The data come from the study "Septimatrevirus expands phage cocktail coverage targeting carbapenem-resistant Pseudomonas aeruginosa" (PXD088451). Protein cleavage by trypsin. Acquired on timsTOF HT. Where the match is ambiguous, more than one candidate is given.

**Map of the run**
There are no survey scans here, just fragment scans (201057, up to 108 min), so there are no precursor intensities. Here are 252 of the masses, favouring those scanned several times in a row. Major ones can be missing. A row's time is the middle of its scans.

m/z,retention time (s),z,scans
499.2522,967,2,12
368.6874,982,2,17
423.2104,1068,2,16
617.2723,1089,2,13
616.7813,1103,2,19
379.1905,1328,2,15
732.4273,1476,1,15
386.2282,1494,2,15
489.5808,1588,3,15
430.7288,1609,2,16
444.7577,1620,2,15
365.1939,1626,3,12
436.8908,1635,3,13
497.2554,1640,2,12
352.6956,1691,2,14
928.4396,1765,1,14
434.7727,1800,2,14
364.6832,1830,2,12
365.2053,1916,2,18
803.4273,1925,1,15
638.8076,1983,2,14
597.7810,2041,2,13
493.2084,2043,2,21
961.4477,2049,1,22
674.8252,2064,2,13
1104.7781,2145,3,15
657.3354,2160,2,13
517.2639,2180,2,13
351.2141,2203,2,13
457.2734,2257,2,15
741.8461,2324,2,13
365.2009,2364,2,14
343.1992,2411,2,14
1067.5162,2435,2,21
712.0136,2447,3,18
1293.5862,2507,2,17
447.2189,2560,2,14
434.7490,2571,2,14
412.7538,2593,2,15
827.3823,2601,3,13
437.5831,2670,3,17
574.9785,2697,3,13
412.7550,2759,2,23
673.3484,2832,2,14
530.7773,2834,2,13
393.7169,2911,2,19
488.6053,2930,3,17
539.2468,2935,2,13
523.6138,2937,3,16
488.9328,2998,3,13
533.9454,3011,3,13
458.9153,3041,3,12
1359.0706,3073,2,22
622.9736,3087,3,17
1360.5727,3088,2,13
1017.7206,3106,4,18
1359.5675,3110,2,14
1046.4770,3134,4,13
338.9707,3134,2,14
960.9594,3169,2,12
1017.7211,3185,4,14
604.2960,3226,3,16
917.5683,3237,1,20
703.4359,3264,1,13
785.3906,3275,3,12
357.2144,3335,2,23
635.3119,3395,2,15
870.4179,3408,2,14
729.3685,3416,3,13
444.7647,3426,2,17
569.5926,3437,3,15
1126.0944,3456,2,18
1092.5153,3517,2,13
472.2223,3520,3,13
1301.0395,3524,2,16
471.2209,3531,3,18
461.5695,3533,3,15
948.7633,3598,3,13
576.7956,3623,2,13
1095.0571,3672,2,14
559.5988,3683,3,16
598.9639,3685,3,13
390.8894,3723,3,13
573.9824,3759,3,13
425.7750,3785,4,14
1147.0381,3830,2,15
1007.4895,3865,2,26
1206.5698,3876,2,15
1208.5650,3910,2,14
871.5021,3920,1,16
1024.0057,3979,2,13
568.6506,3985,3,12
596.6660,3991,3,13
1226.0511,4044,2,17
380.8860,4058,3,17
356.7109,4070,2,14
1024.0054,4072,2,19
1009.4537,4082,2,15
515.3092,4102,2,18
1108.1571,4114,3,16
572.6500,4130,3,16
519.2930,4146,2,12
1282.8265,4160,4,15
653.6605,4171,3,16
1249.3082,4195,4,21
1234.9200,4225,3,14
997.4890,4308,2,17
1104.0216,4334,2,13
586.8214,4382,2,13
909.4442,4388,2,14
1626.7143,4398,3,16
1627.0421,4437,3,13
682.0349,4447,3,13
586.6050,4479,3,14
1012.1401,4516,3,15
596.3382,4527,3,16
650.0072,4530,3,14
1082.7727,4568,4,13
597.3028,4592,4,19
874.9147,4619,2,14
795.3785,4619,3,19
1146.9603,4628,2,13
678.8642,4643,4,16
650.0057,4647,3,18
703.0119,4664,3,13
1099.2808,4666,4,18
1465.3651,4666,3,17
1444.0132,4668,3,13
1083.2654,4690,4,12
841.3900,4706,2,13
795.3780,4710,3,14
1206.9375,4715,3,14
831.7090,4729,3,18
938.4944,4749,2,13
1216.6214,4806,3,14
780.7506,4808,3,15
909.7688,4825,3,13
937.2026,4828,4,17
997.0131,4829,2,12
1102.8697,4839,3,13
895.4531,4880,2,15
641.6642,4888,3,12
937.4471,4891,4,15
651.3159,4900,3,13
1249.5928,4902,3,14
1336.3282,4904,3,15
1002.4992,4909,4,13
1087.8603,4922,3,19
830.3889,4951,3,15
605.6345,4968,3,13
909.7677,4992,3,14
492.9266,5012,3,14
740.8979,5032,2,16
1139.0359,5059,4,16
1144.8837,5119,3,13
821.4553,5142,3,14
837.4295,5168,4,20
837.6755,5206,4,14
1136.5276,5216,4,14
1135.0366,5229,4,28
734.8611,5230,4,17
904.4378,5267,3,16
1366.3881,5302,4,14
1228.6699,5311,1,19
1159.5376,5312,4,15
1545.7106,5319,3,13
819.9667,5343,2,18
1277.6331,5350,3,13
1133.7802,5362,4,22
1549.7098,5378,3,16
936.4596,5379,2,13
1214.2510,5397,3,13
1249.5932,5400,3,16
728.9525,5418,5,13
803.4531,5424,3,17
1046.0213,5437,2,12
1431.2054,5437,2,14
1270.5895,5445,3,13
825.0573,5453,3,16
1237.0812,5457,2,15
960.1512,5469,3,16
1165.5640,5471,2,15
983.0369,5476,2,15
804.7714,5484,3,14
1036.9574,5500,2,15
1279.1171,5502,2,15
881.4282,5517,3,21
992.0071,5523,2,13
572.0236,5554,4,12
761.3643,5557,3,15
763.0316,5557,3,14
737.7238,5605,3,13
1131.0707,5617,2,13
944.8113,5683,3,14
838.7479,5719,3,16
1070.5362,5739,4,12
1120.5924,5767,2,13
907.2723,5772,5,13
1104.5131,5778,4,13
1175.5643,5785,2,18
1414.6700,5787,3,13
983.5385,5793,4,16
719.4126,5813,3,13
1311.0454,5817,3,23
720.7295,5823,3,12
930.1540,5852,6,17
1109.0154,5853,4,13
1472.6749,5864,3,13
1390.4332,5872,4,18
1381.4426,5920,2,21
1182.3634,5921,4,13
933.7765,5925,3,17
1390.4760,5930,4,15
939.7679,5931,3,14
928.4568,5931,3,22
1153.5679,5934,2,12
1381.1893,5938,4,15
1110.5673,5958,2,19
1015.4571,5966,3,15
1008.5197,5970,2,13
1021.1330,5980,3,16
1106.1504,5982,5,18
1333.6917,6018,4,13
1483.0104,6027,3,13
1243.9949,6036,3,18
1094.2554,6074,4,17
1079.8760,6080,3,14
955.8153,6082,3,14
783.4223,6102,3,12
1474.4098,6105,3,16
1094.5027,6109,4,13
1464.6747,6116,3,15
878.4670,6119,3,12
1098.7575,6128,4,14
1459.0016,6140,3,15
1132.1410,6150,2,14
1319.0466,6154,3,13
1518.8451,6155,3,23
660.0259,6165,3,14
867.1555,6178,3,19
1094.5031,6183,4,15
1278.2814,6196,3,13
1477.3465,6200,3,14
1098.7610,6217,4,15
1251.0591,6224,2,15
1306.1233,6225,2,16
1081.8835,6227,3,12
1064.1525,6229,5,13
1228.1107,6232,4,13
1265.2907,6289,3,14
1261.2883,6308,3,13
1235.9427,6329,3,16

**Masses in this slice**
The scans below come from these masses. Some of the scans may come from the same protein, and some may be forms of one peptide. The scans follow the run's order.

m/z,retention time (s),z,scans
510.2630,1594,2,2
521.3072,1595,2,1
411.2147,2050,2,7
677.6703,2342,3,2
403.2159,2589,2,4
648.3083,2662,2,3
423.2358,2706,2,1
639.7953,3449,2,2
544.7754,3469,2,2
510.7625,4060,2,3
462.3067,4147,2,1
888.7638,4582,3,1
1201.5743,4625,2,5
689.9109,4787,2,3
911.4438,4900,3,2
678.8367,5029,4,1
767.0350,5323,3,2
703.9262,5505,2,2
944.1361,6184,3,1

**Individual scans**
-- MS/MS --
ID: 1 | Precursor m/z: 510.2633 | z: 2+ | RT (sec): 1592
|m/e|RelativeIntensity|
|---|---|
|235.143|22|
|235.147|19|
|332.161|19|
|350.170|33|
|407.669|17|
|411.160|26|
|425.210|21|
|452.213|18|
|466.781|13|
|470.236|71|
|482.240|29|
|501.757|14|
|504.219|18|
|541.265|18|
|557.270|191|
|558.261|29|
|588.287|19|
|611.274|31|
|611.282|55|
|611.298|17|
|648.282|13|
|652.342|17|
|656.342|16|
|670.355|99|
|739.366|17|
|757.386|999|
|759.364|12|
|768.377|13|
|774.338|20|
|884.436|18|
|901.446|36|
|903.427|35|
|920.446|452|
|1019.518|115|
Proposed sequence: VYSLSHGEK
P(correct): 99%
What each peak is:
* 235.143 = a2
* 332.161 = b3-H2O
* 350.170 = b3
* 411.160 = int SHGE
* 452.213 = y8-NH3 2+
* 470.236 = y4
* 501.757 = precursor-NH3 2+
* 557.270 = y5
* 652.342 = y6-H2O
* 670.355 = y6
* 739.366 = y7-H2O
* 757.386 = y7
* 903.427 = y8-NH3
* 920.446 = y8
* 1019.518 = precursor

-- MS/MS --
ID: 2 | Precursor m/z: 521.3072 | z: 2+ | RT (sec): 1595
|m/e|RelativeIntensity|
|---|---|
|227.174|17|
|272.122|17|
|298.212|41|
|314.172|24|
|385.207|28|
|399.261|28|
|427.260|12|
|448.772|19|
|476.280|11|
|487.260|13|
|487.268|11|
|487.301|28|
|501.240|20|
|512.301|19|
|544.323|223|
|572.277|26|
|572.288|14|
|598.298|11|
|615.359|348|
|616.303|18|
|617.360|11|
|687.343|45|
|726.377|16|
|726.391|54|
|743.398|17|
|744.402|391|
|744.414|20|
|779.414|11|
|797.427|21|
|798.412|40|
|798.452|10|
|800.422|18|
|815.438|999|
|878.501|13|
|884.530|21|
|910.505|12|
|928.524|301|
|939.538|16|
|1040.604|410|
Proposed sequence: ILAEAGSRPK
P(correct): 99%
What each peak is:
* 227.174 = b2
* 298.212 = b3
* 314.172 = int LAE
* 385.207 = int LAEA
* 399.261 = a4
* 427.260 = b4
* 487.301 = y4
* 512.301 = precursor-H2O 2+
* 544.323 = y5
* 615.359 = y6
* 726.391 = y7-H2O
* 744.402 = y7
* 797.427 = y8-H2O
* 798.412 = y8-NH3
* 798.452 = b8
* 815.438 = y8
* 910.505 = y9-H2O
* 928.524 = y9

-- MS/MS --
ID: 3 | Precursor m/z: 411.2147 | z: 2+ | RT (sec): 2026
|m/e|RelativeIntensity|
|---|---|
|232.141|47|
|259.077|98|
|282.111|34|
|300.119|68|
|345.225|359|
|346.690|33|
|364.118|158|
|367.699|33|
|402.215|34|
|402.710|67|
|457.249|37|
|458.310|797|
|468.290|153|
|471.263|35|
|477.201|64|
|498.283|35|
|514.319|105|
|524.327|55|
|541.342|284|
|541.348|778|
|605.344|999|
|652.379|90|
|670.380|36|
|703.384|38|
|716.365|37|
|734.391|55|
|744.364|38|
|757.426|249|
Proposed sequence: SEM[Oxidation]LIGR
P(correct): 99%
What each peak is:
* 232.141 = y2
* 300.119 = b3-CH4SO
* 345.225 = y3
* 364.118 = b3
* 367.699 = y6 2+
* 458.310 = y4
* 477.201 = b4
* 541.348 = y5-CH4SO
* 605.344 = y5
* 734.391 = y6

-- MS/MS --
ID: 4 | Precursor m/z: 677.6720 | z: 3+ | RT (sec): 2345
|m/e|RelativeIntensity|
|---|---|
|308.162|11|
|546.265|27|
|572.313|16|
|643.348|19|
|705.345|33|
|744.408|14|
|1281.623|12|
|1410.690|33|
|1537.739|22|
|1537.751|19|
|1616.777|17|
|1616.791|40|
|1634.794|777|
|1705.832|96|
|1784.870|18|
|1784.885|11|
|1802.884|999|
Proposed sequence: EVPAPQGAVEGDHTAPTQAR
P(correct): 90%
What each peak is:
* 308.162 = b3-H2O
* 572.313 = y5
* 643.348 = y6
* 705.345 = y14 2+
* 744.408 = y7
* 1281.623 = y12
* 1537.739 = y15
* 1616.777 = y16-H2O
* 1634.794 = y16
* 1705.832 = y17
* 1784.870 = y18-H2O
* 1802.884 = y18

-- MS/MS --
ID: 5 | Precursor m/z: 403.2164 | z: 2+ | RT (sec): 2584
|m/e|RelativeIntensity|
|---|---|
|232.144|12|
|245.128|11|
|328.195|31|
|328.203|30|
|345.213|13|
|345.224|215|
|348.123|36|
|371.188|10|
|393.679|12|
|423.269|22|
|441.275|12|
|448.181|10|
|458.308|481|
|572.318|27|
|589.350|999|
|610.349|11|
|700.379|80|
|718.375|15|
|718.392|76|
Relative to scan 3, this peptide measures about 16.00 Da lighter. Recurring here: that scan's y2, y3 and y4. Moved by the same mass: scan 3's b3 to 348.123, y5 to 589.350, y6 to 718.392.
Proposed sequence: SEMLIGR
P(correct): 99%
What each peak is:
* 232.144 = y2
* 328.195 = y3-NH3
* 345.224 = y3
* 348.123 = b3
* 458.308 = y4
* 572.318 = y5-NH3
* 589.350 = y5
* 700.379 = y6-H2O
* 718.392 = y6

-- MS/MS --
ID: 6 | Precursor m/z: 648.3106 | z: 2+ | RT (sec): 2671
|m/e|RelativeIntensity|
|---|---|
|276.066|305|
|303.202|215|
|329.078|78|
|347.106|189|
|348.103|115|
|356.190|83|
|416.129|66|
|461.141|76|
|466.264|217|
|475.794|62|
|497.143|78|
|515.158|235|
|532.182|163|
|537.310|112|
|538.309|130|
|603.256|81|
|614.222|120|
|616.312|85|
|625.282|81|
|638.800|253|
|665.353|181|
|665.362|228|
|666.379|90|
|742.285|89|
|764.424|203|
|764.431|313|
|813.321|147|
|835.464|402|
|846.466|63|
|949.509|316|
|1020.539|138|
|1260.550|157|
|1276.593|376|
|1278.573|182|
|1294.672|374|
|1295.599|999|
Proposed sequence: C[Carbamidomethyl]DANAVQAYVGK
P(correct): 99%
What each peak is:
* 276.066 = b2
* 303.202 = y3
* 347.106 = b3
* 356.190 = int ANAV
* 461.141 = b4
* 466.264 = y4
* 515.158 = b5-NH3
* 532.182 = b5
* 537.310 = y5
* 614.222 = b6-NH3
* 665.362 = y6
* 742.285 = b7-NH3
* 764.431 = y7
* 813.321 = b8-NH3
* 835.464 = y8
* 949.509 = y9
* 1020.539 = y10
* 1295.599 = precursor

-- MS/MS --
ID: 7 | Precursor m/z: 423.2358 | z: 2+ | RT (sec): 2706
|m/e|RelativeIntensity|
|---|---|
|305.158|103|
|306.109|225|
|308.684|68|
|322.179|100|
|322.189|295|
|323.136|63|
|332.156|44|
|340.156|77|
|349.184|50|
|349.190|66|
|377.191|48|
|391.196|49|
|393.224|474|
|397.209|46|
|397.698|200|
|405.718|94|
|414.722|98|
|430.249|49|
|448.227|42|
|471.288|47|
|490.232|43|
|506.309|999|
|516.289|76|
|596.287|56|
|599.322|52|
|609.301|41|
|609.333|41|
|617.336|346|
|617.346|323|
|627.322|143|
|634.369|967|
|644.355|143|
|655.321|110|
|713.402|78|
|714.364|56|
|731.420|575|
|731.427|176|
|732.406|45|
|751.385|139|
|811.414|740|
Proposed sequence: NPQLAFR
P(correct): 99%
What each peak is:
* 305.158 = y2-NH3
* 322.189 = y2
* 323.136 = b3-NH3
* 393.224 = y3
* 414.722 = precursor-NH3 2+
* 506.309 = y4
* 617.336 = y5-NH3
* 634.369 = y5
* 731.420 = y6

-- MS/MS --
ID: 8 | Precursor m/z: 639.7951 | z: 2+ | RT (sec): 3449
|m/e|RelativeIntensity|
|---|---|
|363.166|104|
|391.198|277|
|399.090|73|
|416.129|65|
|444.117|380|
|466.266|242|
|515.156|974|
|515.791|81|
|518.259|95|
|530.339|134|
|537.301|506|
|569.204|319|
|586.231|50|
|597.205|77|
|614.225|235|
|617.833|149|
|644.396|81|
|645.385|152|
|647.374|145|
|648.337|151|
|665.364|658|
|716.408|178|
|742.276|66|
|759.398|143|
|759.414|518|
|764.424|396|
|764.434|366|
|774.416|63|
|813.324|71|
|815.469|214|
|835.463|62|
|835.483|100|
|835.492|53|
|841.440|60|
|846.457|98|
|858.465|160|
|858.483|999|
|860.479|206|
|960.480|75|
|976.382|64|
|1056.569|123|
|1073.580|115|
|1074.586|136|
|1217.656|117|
Relative to scan 6, this peptide measures about 17.03 Da lighter. Recurring here: that scan's y4, y5, y6, y7 and y8. Moved by the same mass: scan 6's b4 to 444.117, b5 to 515.156.
Proposed sequence: C[Carbamidomethyl]DAN[Ammonia-loss]AVQAYVGK
P(correct): 70%
What each peak is:
* 363.166 = int QAY
* 391.198 = int AYVG
* 444.117 = b4
* 466.266 = y4
* 515.156 = b5
* 537.301 = y5
* 586.231 = a6
* 597.205 = b6-NH3
* 614.225 = b6
* 648.337 = y6-NH3
* 665.364 = y6
* 742.276 = b7
* 764.434 = y7
* 813.324 = b8
* 835.463 = y8
* 976.382 = b9

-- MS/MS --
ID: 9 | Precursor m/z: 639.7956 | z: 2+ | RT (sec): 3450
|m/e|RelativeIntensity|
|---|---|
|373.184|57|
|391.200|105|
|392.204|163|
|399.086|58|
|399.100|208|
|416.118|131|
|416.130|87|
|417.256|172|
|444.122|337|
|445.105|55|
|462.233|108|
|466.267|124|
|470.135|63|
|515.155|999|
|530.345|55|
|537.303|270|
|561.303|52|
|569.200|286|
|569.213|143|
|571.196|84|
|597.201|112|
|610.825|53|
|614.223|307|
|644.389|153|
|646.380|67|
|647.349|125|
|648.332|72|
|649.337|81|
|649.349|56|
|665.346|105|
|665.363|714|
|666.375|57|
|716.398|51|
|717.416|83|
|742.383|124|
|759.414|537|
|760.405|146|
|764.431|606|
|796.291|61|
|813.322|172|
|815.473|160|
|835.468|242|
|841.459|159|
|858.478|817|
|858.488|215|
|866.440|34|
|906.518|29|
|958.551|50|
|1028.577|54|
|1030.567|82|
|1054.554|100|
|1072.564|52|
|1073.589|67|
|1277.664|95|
Proposed sequence: C[Carbamidomethyl]DAN[Ammonia-loss]AVQAYVGK
P(correct): 40%
What each peak is:
* 391.200 = int AYVG
* 444.122 = b4
* 462.233 = int VQAY
* 466.267 = y4
* 515.155 = b5
* 537.303 = y5
* 597.201 = b6-NH3
* 614.223 = b6
* 648.332 = y6-NH3
* 665.363 = y6
* 764.431 = y7
* 796.291 = b8-NH3
* 813.322 = b8
* 835.468 = y8

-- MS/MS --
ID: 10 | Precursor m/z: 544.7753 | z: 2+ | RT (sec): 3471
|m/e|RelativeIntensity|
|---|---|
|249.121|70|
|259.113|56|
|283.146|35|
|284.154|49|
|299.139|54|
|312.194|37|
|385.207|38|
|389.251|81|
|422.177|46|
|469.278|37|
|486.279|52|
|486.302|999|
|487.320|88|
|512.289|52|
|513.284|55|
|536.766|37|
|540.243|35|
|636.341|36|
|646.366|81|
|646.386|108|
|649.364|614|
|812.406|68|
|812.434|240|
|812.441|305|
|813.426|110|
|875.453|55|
Proposed sequence: EFYYPITR
P(correct): 99%
What each peak is:
* 249.121 = a2
* 312.194 = int PIT
* 389.251 = y3
* 422.177 = b3-H2O
* 469.278 = y4-NH3
* 486.302 = y4
* 649.364 = y5
* 812.434 = y6

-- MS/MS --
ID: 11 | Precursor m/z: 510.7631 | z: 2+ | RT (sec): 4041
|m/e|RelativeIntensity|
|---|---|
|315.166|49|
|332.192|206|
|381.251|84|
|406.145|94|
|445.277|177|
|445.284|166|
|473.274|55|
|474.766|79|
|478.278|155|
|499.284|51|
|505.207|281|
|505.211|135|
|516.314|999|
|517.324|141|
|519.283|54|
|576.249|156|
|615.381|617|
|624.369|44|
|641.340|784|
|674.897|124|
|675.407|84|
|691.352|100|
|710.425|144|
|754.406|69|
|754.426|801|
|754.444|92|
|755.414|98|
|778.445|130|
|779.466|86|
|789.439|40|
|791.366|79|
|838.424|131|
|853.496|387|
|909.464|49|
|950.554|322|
Proposed sequence: C[Pyro-carbamidomethyl]VYVAIGQK
P(correct): 75%
What each peak is:
* 315.166 = y3-NH3
* 332.192 = y3
* 406.145 = b3
* 445.277 = y4
* 499.284 = y5-NH3
* 505.211 = b4
* 516.314 = y5
* 576.249 = b5
* 615.381 = y6
* 778.445 = y7

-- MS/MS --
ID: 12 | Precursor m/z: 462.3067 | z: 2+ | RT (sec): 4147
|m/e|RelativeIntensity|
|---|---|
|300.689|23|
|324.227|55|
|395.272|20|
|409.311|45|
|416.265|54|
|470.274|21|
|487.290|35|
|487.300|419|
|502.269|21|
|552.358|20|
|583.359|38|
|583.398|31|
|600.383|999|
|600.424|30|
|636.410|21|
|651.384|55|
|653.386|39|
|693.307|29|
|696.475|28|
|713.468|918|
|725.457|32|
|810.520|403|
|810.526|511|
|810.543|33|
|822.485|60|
Proposed sequence: LPLLAQIR
P(correct): 99%
What each peak is:
* 324.227 = b3
* 416.265 = y3
* 470.274 = y4-NH3
* 487.300 = y4
* 583.359 = y5-NH3
* 600.383 = y5
* 636.410 = b6
* 713.468 = y6
* 810.520 = y7

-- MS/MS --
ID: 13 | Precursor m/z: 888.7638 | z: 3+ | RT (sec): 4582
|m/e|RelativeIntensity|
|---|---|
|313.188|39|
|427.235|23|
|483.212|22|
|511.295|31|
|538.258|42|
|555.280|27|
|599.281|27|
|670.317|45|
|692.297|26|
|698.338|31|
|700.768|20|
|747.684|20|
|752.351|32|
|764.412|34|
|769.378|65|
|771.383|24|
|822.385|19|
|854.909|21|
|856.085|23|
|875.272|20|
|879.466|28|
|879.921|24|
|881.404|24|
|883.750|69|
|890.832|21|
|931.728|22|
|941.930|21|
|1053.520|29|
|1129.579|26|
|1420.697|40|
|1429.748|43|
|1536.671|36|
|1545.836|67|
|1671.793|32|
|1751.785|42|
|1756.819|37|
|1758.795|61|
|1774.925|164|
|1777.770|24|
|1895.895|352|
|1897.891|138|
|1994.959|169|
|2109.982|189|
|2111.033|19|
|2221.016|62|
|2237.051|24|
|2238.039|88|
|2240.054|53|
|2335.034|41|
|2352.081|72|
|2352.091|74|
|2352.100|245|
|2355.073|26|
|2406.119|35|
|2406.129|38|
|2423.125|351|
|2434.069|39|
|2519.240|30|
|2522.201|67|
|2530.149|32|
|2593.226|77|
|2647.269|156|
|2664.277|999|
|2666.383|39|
Proposed sequence: AAVANQDVPQDHAFFASMYHFAVK
P(correct): 90%
What each peak is:
* 313.188 = b4
* 427.235 = b5
* 538.258 = b6-NH3
* 670.317 = b7
* 752.351 = b8-NH3
* 764.412 = y6
* 769.378 = b8
* 941.930 = b18-H2O 2+
* 1053.520 = y9
* 1895.895 = y16
* 1994.959 = y17
* 2109.982 = y18
* 2221.016 = y19-NH3
* 2238.039 = y19
* 2335.034 = y20-NH3
* 2352.091 = y20
* 2406.119 = y21-NH3
* 2423.125 = y21
* 2522.201 = y22
* 2593.226 = y23
* 2664.277 = precursor

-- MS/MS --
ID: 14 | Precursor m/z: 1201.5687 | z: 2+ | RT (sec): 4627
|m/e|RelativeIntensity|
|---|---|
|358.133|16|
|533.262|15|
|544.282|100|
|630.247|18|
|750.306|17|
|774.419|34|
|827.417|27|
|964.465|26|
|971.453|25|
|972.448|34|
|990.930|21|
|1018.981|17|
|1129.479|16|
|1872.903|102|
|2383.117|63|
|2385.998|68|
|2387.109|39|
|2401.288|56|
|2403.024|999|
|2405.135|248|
Proposed sequence: not identified

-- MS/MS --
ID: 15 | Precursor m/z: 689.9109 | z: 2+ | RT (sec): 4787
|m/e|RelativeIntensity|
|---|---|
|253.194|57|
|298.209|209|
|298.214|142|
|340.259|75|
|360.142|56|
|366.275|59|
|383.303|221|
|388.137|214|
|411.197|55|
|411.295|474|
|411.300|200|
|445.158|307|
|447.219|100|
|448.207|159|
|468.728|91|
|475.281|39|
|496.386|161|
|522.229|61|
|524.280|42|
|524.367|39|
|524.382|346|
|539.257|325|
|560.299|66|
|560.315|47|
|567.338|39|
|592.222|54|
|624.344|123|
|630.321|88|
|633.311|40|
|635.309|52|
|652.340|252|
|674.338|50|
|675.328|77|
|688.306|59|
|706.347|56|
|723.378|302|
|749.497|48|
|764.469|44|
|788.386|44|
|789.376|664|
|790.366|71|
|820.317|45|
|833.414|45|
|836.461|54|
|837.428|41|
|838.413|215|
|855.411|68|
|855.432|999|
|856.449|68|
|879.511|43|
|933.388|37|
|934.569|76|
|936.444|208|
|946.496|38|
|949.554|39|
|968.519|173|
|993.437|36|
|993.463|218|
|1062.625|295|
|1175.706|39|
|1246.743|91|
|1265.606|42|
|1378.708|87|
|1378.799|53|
Proposed sequence: IALLLPQQGQLAN
P(correct): 99%
What each peak is:
* 298.214 = b3
* 340.259 = int LLL
* 383.303 = a4
* 411.197 = int PQQG
* 411.295 = b4
* 496.386 = a5
* 524.382 = b5
* 539.257 = int PQQGQ
* 630.321 = y6
* 652.340 = int PQQGQL
* 749.497 = b7
* 838.413 = y8-NH3
* 855.432 = y8
* 934.569 = b9
* 968.519 = y9
* 1062.625 = b10
* 1175.706 = b11
* 1246.743 = b12
* 1378.799 = precursor

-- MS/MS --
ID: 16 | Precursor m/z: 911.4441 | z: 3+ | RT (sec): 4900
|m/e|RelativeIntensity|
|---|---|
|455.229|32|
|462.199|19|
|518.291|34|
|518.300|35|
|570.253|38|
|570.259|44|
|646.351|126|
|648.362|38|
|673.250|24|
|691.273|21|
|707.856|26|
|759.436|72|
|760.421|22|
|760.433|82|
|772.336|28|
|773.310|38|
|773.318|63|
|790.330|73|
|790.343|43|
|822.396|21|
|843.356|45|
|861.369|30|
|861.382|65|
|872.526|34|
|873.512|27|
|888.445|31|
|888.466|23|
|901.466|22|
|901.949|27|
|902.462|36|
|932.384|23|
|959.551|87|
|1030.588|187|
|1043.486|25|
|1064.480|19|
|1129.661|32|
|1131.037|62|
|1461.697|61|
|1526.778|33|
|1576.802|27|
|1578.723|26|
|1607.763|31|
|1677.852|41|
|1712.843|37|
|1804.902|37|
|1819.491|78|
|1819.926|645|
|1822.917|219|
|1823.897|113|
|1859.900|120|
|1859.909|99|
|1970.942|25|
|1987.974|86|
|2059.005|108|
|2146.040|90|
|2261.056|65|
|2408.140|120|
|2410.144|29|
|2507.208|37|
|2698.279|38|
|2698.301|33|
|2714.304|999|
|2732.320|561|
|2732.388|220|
Proposed sequence: QPVFDSAQFADLDLDREAWPAGQR
P(correct): 90%
What each peak is:
* 455.229 = b4-NH3
* 570.259 = b5-NH3
* 1131.037 = y20 2+
* 1526.778 = y13
* 1712.843 = y15
* 1859.900 = y16
* 1970.942 = y17-NH3
* 1987.974 = y17
* 2059.005 = y18
* 2146.040 = y19
* 2261.056 = y20
* 2408.140 = y21
* 2507.208 = y22
* 2732.320 = precursor

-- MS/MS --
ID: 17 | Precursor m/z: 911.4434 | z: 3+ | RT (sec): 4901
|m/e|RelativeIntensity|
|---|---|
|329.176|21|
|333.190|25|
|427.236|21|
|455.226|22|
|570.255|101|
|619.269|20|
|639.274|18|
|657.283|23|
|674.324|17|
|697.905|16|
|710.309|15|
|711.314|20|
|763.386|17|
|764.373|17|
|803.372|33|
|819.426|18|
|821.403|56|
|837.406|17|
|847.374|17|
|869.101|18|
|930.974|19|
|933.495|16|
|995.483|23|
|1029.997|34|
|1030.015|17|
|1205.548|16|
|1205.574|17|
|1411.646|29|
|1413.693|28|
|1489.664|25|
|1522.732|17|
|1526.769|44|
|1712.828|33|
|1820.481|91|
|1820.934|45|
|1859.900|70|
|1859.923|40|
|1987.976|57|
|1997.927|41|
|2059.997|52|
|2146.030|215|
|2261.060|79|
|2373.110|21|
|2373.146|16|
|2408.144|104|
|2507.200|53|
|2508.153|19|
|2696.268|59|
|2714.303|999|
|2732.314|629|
Same precursor as scan 16 and at about the same time. Recurring here: scan 16's y13, y15, y16, y17, y19, y20, y21 and y22.
Proposed sequence: QPVFDSAQFADLDLDREAWPAGQR
P(correct): 99%
What each peak is:
* 455.226 = b4-NH3
* 570.255 = b5-NH3
* 657.283 = b6-NH3
* 674.324 = b6
* 821.403 = y14 2+
* 1029.997 = y18 2+
* 1413.693 = y12
* 1526.769 = y13
* 1712.828 = y15
* 1859.900 = y16
* 1987.976 = y17
* 2146.030 = y19
* 2261.060 = y20
* 2373.110 = b21
* 2408.144 = y21
* 2507.200 = y22
* 2732.314 = precursor

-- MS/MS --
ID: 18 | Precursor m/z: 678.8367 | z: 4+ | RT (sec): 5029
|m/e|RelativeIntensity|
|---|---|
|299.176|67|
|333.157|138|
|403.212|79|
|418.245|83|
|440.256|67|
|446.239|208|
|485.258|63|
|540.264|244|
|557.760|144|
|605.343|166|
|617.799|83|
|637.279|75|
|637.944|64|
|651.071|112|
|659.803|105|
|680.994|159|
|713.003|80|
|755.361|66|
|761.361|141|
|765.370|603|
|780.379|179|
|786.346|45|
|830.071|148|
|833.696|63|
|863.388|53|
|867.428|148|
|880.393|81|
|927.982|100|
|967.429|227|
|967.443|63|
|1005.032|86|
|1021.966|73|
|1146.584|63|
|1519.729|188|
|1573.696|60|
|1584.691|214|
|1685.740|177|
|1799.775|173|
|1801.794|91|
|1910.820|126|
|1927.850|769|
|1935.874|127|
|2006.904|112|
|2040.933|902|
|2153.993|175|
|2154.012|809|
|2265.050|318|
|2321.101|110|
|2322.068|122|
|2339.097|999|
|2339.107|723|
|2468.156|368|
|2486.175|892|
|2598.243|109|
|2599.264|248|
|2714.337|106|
Proposed sequence: LLFGQLLQNTHEGFFSDPQHGGNR
P(correct): 99%
What each peak is:
* 333.157 = int FGQ
* 403.212 = y4
* 446.239 = int LFGQ
* 540.264 = y5
* 557.760 = y10 2+
* 659.803 = y12 2+
* 761.361 = y20 3+
* 765.370 = y7
* 780.379 = y21 3+
* 863.388 = y8-NH3
* 880.393 = y8
* 967.429 = y9
* 1146.584 = b20-H2O 2+
* 1584.691 = y14
* 1685.740 = y15
* 1799.775 = y16
* 1910.820 = y17-NH3
* 1927.850 = y17
* 2040.933 = y18
* 2154.012 = y19
* 2265.050 = y20-NH3
* 2321.101 = y21-H2O
* 2322.068 = y21-NH3
* 2339.097 = y21
* 2468.156 = y22-H2O
* 2486.175 = y22
* 2599.264 = y23

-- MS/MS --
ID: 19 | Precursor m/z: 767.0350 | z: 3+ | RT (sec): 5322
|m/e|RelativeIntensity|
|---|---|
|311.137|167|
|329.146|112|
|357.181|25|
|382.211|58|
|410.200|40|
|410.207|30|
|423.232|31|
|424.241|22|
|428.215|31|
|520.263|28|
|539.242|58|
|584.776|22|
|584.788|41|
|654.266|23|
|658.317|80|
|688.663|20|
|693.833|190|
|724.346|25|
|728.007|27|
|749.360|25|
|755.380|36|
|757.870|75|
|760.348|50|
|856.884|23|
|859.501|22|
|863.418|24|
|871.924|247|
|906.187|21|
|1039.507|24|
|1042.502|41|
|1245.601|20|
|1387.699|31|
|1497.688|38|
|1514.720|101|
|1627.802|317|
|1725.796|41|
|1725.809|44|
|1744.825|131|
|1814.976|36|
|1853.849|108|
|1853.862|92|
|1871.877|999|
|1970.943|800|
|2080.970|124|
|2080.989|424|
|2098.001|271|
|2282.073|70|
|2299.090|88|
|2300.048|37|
Proposed sequence: EAQVEDLQAFEHFNAFFTR
P(correct): 99%
What each peak is:
* 311.137 = b3-H2O
* 329.146 = b3
* 410.207 = b4-H2O
* 423.232 = y3
* 428.215 = b4
* 520.263 = y8 2+
* 539.242 = b5-H2O
* 584.776 = y9 2+
* 654.266 = b6-H2O
* 658.317 = y10 2+
* 693.833 = y11 2+
* 749.360 = y12-NH3 2+
* 755.380 = y6
* 757.870 = y12 2+
* 856.884 = b15-NH3 2+
* 871.924 = y14 2+
* 1039.507 = y8
* 1497.688 = y12-NH3
* 1514.720 = y12
* 1627.802 = y13
* 1725.796 = y14-NH3
* 1853.862 = y15-H2O
* 1871.877 = y15
* 1970.943 = y16
* 2080.989 = y17-H2O
* 2299.090 = precursor

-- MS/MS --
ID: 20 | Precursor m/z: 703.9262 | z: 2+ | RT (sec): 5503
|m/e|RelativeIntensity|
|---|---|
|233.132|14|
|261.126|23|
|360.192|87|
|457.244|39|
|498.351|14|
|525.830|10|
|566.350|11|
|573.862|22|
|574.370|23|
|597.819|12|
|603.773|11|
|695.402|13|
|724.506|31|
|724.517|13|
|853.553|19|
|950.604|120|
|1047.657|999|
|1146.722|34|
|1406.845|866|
Proposed sequence: YPVPPELLLPLR
P(correct): 90%
What each peak is:
* 233.132 = a2
* 261.126 = b2
* 360.192 = b3
* 457.244 = b4
* 573.862 = y10 2+
* 695.402 = precursor-NH3 2+
* 724.506 = y6
* 853.553 = y7
* 950.604 = y8
* 1047.657 = y9
* 1146.722 = y10
* 1406.845 = precursor

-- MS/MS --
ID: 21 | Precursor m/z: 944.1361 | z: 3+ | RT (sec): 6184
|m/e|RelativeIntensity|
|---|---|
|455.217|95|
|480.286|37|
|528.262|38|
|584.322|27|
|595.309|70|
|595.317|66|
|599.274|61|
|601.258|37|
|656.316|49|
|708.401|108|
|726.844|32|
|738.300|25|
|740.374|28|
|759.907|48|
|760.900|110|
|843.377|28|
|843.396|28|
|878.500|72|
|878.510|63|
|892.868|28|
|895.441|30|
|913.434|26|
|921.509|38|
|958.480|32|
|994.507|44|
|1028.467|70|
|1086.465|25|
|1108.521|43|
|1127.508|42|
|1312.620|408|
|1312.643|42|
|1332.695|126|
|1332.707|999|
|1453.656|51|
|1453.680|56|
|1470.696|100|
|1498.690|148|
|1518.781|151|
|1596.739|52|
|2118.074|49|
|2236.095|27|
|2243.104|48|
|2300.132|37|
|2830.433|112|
Proposed sequence: AIIDDWEGQVNAWPLDEGLIDYVAK
P(correct): 90%
What each peak is:
* 455.217 = int PLDE
* 480.286 = y4
* 528.262 = b5
* 595.309 = y5
* 708.401 = y6
* 759.907 = y13 2+
* 843.396 = b7
* 878.500 = y8
* 994.507 = y18 2+
* 1028.467 = b9
* 1312.620 = b12
* 1332.707 = y12
* 1470.696 = a13
* 1498.690 = b13
* 1518.781 = y13
* 2236.095 = b20

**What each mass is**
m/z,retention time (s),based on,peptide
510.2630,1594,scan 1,VYSLSHGEK
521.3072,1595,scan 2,ILAEAGSRPK
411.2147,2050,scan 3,SEM[Oxidation]LIGR
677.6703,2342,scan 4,EVPAPQGAVEGDHTAPTQAR
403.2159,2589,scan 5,SEMLIGR
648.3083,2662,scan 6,C[Carbamidomethyl]DANAVQAYVGK
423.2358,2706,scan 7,NPQLAFR
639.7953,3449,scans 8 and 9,C[Carbamidomethyl]DAN[Ammonia-loss]AVQAYVGK (uncertain)
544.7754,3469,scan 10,EFYYPITR
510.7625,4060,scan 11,C[Pyro-carbamidomethyl]VYVAIGQK (uncertain)
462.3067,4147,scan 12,LPLLAQIR
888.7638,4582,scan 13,AAVANQDVPQDHAFFASMYHFAVK
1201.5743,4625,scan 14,unknown
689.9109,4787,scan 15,IALLLPQQGQLAN
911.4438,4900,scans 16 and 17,QPVFDSAQFADLDLDREAWPAGQR
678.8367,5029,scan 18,LLFGQLLQNTHEGFFSDPQHGGNR
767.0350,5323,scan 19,EAQVEDLQAFEHFNAFFTR
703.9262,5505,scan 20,YPVPPELLLPLR
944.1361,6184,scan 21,AIIDDWEGQVNAWPLDEGLIDYVAK